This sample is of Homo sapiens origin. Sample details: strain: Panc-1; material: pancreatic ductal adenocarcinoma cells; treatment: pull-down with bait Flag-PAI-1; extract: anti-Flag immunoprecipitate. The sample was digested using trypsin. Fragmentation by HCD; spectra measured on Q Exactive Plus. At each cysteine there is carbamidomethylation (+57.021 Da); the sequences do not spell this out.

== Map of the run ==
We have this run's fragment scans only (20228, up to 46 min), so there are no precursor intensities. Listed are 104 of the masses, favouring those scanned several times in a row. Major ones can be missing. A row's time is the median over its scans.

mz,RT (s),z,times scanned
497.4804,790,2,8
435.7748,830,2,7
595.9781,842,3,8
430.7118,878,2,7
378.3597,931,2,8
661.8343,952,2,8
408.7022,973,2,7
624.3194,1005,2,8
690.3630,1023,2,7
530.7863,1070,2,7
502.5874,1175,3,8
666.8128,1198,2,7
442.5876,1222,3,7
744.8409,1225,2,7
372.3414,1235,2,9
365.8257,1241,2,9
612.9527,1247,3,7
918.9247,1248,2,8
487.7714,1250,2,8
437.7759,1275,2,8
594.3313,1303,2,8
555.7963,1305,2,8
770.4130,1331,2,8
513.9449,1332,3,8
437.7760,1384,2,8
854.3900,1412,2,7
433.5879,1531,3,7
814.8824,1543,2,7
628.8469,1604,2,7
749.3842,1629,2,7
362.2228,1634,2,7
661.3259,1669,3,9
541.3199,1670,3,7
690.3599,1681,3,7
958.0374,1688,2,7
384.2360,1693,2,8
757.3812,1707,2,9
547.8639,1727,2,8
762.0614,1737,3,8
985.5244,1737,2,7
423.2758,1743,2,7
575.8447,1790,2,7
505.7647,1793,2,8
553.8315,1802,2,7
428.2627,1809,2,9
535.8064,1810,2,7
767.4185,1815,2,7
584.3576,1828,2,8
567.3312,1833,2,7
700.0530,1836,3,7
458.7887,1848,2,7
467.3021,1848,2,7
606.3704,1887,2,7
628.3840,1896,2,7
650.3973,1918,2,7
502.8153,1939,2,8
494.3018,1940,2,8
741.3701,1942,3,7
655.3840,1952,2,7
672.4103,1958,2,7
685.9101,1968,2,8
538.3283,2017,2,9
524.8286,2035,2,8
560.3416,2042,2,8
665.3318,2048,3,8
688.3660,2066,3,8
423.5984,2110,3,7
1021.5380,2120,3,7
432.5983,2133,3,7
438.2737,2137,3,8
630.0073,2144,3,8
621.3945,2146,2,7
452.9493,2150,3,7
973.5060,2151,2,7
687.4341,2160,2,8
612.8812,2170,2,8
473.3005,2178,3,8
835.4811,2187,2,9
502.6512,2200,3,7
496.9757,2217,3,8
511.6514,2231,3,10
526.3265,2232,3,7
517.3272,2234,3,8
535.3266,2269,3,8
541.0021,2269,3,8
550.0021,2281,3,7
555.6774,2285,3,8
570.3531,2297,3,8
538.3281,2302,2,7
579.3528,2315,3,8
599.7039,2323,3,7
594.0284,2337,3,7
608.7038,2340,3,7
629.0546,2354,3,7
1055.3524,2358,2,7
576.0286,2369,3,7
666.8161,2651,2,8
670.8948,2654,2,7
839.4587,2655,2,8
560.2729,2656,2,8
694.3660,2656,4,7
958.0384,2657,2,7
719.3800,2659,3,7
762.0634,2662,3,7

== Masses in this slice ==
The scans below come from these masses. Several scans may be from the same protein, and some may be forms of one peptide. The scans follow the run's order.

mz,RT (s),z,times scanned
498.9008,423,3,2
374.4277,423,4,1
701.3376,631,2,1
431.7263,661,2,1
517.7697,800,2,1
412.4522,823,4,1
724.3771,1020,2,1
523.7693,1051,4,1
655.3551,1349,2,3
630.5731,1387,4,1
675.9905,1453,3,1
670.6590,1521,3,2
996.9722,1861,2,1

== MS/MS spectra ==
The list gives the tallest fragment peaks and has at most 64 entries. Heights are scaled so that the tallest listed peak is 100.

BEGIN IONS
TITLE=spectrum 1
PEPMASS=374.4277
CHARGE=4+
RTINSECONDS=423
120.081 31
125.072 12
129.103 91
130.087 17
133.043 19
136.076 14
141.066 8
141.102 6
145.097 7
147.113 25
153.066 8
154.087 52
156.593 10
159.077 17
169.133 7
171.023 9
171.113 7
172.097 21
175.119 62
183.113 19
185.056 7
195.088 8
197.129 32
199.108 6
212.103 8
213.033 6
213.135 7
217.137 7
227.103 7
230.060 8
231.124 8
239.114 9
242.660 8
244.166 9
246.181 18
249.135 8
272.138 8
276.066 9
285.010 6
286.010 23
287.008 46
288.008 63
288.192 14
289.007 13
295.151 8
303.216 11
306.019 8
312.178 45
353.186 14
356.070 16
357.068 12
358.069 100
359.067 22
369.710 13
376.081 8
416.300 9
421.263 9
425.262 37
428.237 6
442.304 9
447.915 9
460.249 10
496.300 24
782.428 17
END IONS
Assignment: CDAQTHGGATALHR (very strong, 99%)
Source protein: Ankyrin repeat domain-containing protein 39 (ANKRD39, Q53RE8)
Labelled peaks:
- 175.12: y1
- 312.18: y2
- 425.26: y3
- 496.30: y4
- 133.04: a1
- 782.43: y8
- 460.25: y9^2+
- 156.59: y2^2+
- 276.07: b2
- 295.15: y2-17
- 213.14: y3^2+

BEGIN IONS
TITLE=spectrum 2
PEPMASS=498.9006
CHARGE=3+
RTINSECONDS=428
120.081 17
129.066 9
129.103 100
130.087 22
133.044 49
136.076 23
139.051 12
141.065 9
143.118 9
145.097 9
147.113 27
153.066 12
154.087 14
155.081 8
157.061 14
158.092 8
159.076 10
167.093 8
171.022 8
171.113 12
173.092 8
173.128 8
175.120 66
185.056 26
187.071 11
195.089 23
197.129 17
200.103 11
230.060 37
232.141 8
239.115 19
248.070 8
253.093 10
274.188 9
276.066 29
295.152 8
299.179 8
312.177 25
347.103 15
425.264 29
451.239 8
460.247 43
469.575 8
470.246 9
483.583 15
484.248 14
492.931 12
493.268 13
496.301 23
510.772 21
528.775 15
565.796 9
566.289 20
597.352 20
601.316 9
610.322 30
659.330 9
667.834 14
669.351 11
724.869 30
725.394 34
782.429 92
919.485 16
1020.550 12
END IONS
Same neutral mass as scan 1, at another charge and at about the same time. Recurring here: scan 1's b2, y1, y2, y3, y4, y8 and y9^2+.
Assignment: CDAQTHGGATALHR (very strong, 99%)
Source protein: Ankyrin repeat domain-containing protein 39 (ANKRD39, Q53RE8)
Labelled peaks:
- 782.43: y8
- 175.12: y1
- 133.04: a1
- 460.25: y9^2+
- 610.32: y12^2+
- 276.07: b2
- 425.26: y3
- 312.18: y2
- 496.30: y4
- 195.09: HG internal
- 510.77: y10^2+
- 566.29: y11-17^2+
- 597.35: y5
- 239.12: TH internal
- 919.49: y9
- 347.10: b3
- 667.83: y13^2+
- 187.07: DA internal
- 200.10: AQ internal
- 159.08: DA-28 internal
- 145.10: AT-28 internal
- 129.07: GA internal
- 565.80: y11-18^2+
- 601.32: y12-18^2+
- 158.09: y1-17
- 173.09: AT internal
- 248.07: a2
- 155.08: AT-18 internal
- 167.09: HG-28 internal
- 295.15: y2-17
- 451.24: y9-18^2+
- 299.18: y5^2+

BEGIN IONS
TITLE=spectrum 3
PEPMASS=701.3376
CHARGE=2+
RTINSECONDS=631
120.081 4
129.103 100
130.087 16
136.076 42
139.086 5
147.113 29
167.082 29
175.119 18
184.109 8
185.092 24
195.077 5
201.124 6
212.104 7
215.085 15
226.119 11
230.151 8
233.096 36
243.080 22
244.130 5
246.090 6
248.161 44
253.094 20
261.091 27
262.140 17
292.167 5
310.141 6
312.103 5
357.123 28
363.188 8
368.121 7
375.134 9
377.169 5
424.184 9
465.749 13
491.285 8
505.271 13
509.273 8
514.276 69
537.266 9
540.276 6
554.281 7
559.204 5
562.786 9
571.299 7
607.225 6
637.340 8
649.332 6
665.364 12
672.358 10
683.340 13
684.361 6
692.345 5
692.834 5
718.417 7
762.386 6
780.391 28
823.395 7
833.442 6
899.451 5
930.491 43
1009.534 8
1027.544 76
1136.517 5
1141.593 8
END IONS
Assignment: EMNPPDNIKDTK (very strong, 99%)
Source protein: Interleukin-18 (IL18, Q14116)
Labelled peaks:
- 129.10: y1-18
- 1027.54: y9
- 514.28: y9^2+
- 248.16: y2
- 930.49: y8
- 233.10: a2
- 147.11: y1
- 357.12: b3-18
- 261.09: b2
- 243.08: b2-18
- 130.09: y1-17
- 683.34: PDNIKD internal
- 465.75: y8^2+
- 505.27: y9-18^2+
- 665.36: PPDNIK internal
- 375.13: b3
- 562.79: y10-17^2+
- 424.18: NPPD internal
- 537.27: PPDNI internal
- 363.19: y3
- 184.11: NP-28 internal
- 230.15: y2-18
- 1009.53: y9-18
- 1141.59: y10
- 491.29: y4
- 212.10: NP internal
- 571.30: y10^2+
- 718.42: y6
- 246.09: MN internal
- 310.14: PPD internal
- 833.44: y7
- 1136.52: b10-18
- 244.13: KD internal

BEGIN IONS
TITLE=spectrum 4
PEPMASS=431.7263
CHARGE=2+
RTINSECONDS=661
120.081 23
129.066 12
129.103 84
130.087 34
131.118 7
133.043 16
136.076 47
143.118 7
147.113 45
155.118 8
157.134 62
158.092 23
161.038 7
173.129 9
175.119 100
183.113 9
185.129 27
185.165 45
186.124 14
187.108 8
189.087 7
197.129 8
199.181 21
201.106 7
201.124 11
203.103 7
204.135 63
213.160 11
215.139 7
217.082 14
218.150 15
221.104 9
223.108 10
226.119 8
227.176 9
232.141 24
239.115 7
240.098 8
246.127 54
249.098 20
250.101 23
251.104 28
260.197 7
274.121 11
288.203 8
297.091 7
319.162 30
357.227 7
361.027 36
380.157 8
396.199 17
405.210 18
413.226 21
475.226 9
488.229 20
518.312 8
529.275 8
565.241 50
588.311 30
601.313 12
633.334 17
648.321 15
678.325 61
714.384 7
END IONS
Assignment: ALLCTER (strong, 95%)
Source protein: Acyl-coenzyme A thioesterase 13 (ACOT13, Q9NPJ3)
Labelled peaks:
- 175.12: y1
- 157.13: a2
- 678.33: y5
- 565.24: y4
- 185.13: b2
- 158.09: y1-17
- 405.21: y3
- 133.04: imm(C(cam))
- 274.12: y4-18^2+

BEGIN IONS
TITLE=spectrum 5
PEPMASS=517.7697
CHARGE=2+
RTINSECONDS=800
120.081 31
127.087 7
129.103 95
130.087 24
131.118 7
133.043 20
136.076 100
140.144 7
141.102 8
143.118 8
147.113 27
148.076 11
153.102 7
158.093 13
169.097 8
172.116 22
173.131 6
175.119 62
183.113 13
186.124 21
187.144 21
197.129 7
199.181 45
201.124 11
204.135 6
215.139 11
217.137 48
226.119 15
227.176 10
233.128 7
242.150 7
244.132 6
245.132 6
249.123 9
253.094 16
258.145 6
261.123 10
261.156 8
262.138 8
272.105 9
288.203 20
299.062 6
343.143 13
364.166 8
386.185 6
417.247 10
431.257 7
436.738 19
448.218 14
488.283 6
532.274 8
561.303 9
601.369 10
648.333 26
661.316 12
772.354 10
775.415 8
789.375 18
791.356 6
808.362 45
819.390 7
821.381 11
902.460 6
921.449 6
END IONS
Assignment: LLCSLSGER (very strong, 99%)
Source protein: Protein C19orf12 (C19orf12, Q9NSK7)
Labelled peaks:
- 175.12: y1
- 808.36: y7
- 199.18: a2
- 648.33: y6
- 133.04: imm(C(cam))
- 448.22: y4
- 158.09: y1-17
- 227.18: b2
- 561.30: y5
- 258.15: LSG internal
- 921.45: y8

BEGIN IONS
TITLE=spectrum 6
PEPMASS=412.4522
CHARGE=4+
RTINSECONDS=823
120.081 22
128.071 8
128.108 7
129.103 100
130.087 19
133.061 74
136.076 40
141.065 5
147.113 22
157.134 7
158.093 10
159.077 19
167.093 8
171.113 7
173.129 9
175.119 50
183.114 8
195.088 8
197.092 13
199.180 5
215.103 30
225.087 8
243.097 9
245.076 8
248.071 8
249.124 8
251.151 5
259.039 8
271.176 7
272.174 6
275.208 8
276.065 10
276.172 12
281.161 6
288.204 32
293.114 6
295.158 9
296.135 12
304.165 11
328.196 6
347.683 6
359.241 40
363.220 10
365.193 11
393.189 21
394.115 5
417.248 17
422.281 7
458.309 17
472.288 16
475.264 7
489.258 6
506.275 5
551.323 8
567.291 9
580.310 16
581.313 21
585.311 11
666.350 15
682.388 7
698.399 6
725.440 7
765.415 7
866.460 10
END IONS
Assignment: DCPTGHLTVDEFKK (strong, 90%)
Source protein: Hippocalcin-like protein 1 (HPCAL1, P37235)
Labelled peaks:
- 129.10: y1-18
- 147.11: y1
- 120.08: imm(F)
- 130.09: y1-17
- 666.35: y5
- 276.07: b2
- 866.46: y7
- 248.07: a2
- 551.32: y4
- 275.21: y2
- 422.28: y3
- 765.42: y6

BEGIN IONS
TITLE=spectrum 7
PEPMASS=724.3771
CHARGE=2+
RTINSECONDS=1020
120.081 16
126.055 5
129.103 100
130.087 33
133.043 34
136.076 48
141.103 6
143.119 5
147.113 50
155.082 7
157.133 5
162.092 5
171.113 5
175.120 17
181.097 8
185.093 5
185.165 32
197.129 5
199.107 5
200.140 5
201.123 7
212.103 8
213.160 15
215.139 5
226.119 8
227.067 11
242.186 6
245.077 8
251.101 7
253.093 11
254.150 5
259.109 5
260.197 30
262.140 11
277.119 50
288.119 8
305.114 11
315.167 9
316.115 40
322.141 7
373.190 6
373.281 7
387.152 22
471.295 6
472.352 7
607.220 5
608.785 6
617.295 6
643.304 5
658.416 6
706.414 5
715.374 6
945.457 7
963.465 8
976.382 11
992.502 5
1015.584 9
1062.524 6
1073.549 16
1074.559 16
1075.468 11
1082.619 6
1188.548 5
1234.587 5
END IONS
Assignment: (+26)-DYQDNKADVILK (moderate, 80%) or none of these (very weak, 20%)
Source protein: Eukaryotic translation initiation factor 1A, X-chromosomal (EIF1AX, P47813) (or a close relative), if the peptide is right
Labelled peaks:
- 129.10: y1-18
- 147.11: y1
- 277.12: a2
- 136.08: imm(Y)
- 130.09: y1-17
- 260.20: y2
- 305.11: b2
- 1075.47: b9
- 1015.58: y9
- 315.17: KAD internal
- 373.28: y3
- 472.35: y4
- 658.42: y6
- 242.19: y2-18
- 715.37: p-18^2+
- 1188.55: b10

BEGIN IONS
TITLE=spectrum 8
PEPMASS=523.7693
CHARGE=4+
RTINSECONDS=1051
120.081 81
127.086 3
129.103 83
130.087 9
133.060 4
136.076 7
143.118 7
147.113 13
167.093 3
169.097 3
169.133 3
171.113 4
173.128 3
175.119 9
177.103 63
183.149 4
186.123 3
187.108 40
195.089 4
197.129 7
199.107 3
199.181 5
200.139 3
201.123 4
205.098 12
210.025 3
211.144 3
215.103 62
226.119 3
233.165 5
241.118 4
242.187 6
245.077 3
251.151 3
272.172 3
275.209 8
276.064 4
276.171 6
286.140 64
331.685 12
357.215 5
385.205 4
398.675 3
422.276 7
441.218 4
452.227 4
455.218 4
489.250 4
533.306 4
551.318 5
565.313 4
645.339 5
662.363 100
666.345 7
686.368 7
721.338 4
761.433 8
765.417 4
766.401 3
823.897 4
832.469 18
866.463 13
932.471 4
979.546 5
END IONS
Compared with scan 6, this peptide measures about 445.27 Da heavier. The peaks in common include scan 6's y1, y2, y3, y4, y5, y6 and y7. Moved by the same mass: that scan's b2 to 721.34 (b6 here).
Assignment: GFLKDCPTGHLTVDEFKK (very strong, 99%)
Source protein: Hippocalcin-like protein 1 (HPCAL1, P37235)
Labelled peaks:
- 129.10: y1-18
- 120.08: imm(F)
- 177.10: a2
- 866.46: y7
- 147.11: y1
- 205.10: b2
- 130.09: y1-17
- 275.21: y2
- 422.28: y3
- 666.35: y5
- 686.37: y12^2+
- 357.22: LKD internal
- 979.55: y8
- 551.32: y4
- 823.90: y14^2+
- 765.42: y6
- 533.31: y4-18
- 721.34: b6

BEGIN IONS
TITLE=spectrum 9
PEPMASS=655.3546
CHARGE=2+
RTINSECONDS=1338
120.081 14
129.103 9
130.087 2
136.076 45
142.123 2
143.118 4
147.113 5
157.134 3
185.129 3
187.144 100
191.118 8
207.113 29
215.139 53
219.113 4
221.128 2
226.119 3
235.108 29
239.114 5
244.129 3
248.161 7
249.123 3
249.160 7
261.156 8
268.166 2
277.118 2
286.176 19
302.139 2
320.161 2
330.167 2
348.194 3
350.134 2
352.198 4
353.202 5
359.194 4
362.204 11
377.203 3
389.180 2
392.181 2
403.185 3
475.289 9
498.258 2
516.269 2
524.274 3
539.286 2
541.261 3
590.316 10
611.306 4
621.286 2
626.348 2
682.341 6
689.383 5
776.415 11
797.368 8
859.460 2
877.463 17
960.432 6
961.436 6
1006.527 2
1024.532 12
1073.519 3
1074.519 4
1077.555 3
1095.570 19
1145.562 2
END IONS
Assignment: TLAFTSVDLTNK (very strong, 99%)
Source protein: Acyl-coenzyme A thioesterase 13 (ACOT13, Q9NPJ3)
Labelled peaks:
- 187.14: a2
- 215.14: b2
- 286.18: b3
- 1095.57: y10
- 877.46: y8
- 120.08: imm(F)
- 1024.53: y9
- 362.20: y3
- 776.42: y7
- 590.32: y5
- 129.10: y1-18
- 475.29: y4
- 261.16: y2
- 191.12: AF-28 internal
- 147.11: y1
- 689.38: y6
- 219.11: AF internal
- 249.12: FT internal
- 403.19: TSVD internal
- 185.13: LA internal
- 157.13: LA-28 internal
- 244.13: y2-17
- 1077.56: y10-18
- 320.16: AFT internal
- 130.09: y1-17
- 859.46: y8-18
- 1006.53: y9-18
- 330.17: DLT internal
- 221.13: FT-28 internal
- 268.17: b3-18
- 539.29: y10-18^2+
Probable second peptide in the scan: YALYDASFETK (2+), giving b2 235.11, y2 248.16, b3 348.19, y3 377.20, y4 524.27, y5 611.31, y6 682.34, y7 797.37, y8 960.43, y9 1073.52

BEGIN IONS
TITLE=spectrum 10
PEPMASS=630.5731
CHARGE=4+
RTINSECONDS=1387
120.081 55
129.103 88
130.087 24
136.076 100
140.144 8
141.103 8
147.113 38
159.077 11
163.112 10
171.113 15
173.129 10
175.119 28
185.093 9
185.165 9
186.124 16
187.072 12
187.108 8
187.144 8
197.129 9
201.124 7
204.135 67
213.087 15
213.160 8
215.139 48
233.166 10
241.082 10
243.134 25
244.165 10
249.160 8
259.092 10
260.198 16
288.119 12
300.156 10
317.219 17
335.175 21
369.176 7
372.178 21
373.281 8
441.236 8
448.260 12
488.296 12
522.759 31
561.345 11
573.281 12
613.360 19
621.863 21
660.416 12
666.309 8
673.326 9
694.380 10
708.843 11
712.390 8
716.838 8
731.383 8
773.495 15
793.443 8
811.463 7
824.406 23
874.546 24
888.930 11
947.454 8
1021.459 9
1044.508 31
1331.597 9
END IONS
Assignment: APTIETVVLYTGETPSEQDQGKR (strong, 90%)
Source protein: Large ribosomal subunit protein bL32m (MRPL32, Q9BYC8)
Labelled peaks:
- 136.08: imm(Y)
- 1044.51: y9
- 522.76: y9^2+
- 175.12: y1
- 488.30: y4
- 288.12: TGE internal
- 573.28: y10^2+
- 694.38: b7-18
- 947.45: y8
- 712.39: b7
- 141.10: a2
- 441.24: PTIE internal
- 666.31: y12^2+
- 731.38: y6
- 716.84: y13^2+
- 793.44: b8-18
- 811.46: b8

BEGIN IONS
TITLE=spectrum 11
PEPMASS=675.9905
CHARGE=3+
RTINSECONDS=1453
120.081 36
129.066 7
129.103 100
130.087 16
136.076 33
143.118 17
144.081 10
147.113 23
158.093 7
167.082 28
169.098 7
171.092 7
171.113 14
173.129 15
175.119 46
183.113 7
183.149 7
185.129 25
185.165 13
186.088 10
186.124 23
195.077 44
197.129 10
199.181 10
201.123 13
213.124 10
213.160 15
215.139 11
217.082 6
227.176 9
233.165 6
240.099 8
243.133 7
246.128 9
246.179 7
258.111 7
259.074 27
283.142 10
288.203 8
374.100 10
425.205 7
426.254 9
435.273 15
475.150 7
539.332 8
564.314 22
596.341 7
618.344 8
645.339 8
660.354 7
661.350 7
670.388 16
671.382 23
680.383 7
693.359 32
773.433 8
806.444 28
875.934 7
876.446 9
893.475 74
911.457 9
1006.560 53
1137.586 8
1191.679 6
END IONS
Assignment: QM(ox)DTNNDGKLSLEEFIR (very strong, 99%)
Source protein: Hippocalcin-like protein 1 (HPCAL1, P37235) (or a close relative)
Labelled peaks:
- 893.48: y7
- 1006.56: y8
- 175.12: y1
- 120.08: imm(F)
- 693.36: y5
- 806.44: y6
- 259.07: b2-17
- 564.31: y4
- 435.27: y3
- 374.10: b3-17
- 876.45: y7-17
- 288.20: y2
- 645.34: y11-17^2+
- 875.93: y15^2+
- 475.15: b4-17
- 158.09: y1-17
- 596.34: y10^2+
- 1191.68: y10

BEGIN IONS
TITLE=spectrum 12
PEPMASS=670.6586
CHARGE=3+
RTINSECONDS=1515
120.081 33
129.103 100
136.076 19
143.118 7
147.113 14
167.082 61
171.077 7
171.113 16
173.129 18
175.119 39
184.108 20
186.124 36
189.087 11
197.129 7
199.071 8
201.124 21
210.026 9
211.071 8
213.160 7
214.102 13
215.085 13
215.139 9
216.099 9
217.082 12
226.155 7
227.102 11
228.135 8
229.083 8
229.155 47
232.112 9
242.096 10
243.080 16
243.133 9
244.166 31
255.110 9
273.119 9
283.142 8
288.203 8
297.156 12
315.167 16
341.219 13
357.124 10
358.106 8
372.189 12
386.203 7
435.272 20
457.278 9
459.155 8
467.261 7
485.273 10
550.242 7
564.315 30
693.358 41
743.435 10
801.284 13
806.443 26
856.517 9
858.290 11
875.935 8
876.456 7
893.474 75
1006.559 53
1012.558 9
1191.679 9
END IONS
Against scan 11, this peptide measures about 16.00 Da lighter. Shared peaks include that scan's y3, y4, y5, y6, y7, y8, y10 and y15^2+.
Assignment: QMDTNNDGKLSLEEFIR (very strong, 99%)
Source protein: Hippocalcin-like protein 1 (HPCAL1, P37235) (or a close relative)
Labelled peaks:
- 893.47: y7
- 1006.56: y8
- 693.36: y5
- 175.12: y1
- 120.08: imm(F)
- 564.32: y4
- 806.44: y6
- 435.27: y3
- 243.08: b2-17
- 801.28: b7-18
- 242.10: b2-18
- 357.12: b3-18
- 1191.68: y10
- 232.11: a2
- 875.94: y15^2+
- 358.11: b3-17
- 288.20: y2
- 459.16: b4-17
- 876.46: y7-17
- 550.24: b10-18^2+

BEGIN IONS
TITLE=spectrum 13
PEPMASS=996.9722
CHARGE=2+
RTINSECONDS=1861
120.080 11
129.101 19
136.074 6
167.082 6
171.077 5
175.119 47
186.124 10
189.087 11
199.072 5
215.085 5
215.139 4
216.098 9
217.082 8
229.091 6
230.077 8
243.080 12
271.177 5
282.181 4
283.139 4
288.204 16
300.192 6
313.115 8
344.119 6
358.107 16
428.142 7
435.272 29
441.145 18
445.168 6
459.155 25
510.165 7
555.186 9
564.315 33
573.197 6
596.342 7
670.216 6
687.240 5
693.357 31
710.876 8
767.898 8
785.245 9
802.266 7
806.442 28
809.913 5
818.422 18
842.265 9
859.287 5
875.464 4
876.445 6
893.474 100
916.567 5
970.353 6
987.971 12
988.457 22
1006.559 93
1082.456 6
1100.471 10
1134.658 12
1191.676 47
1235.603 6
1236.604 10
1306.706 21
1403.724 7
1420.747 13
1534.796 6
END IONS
Compared with scan 12, the neutral mass is about 17.02 Da lighter. Recurring here: scan 12's y2, y3, y4, y5, y6, y7, y8 and y10.
Assignment: (pyro)-QMDTNNDGKLSLEEFIR (very strong, 99%)
Source protein: Hippocalcin-like protein 1 (HPCAL1, P37235) (or a close relative)
Labelled peaks:
- 893.47: y7
- 1006.56: y8
- 175.12: y1
- 1191.68: y10
- 564.32: y4
- 693.36: y5
- 435.27: y3
- 806.44: y6
- 459.16: b4
- 988.46: p-17^2+
- 1306.71: y11
- 818.42: y14^2+
- 441.15: b4-18
- 288.20: y2
- 358.11: b3
- 1420.75: y12
- 1134.66: y9
- 987.97: p-18^2+
- 243.08: b2
- 189.09: DT-28 internal
- 120.08: imm(F)
- 1100.47: b10
- 186.12: GK internal
- 785.25: b7-17
- 555.19: b5-18
- 216.10: TN internal
- 842.27: b8-17
- 710.88: y12^2+
- 767.90: y13^2+
- 217.08: DT internal
- 230.08: ND internal
- 802.27: b7
- 596.34: y10^2+
- 1403.72: y12-17
- 670.22: b6-17
- 970.35: b9-17
- 1082.46: b10-18
- 876.45: y7-17
- 344.12: NND internal
- 573.20: b5
- 445.17: DTNN internal
- 1534.80: y13
- 229.09: NN internal
- 687.24: b6
- 215.09: a2
- 859.29: b8
- 271.18: y2-17
- 199.07: DT-18 internal
- 809.91: y14-17^2+
- 875.46: y7-18

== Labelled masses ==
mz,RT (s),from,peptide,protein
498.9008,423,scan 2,CDAQTHGGATALHR,ANKRD39
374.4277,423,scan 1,CDAQTHGGATALHR,ANKRD39
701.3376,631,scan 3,EMNPPDNIKDTK,IL18
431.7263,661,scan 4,ALLCTER,ACOT13
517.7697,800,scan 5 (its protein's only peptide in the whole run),LLCSLSGER,C19orf12 (rests on one peptide)
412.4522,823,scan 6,DCPTGHLTVDEFKK,HPCAL1
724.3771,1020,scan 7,(+26)-DYQDNKADVILK (uncertain),"EIF1AX (or a close relative), if the peptide is right"
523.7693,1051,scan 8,GFLKDCPTGHLTVDEFKK,HPCAL1
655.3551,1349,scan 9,TLAFTSVDLTNK,ACOT13
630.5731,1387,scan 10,APTIETVVLYTGETPSEQDQGKR,MRPL32
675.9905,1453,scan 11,QM(ox)DTNNDGKLSLEEFIR,HPCAL1 (or a close relative)
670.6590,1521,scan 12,QMDTNNDGKLSLEEFIR,HPCAL1 (or a close relative)
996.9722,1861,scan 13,(pyro)-QMDTNNDGKLSLEEFIR,HPCAL1 (or a close relative)

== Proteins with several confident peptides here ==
- Scans 4 and 9: 2 peptides of Acyl-coenzyme A thioesterase 13 (ACOT13, Q9NPJ3). These scans cover residues 71-77 and 112-123 of its 140 residues.
- Scans 6, 8, 11, 12 and 13: 3 peptides of Hippocalcin-like protein 1 (HPCAL1, P37235). These scans cover residues 33-50 and 155-171 of its 193 residues. 1 of the peptides could also come from a close relative.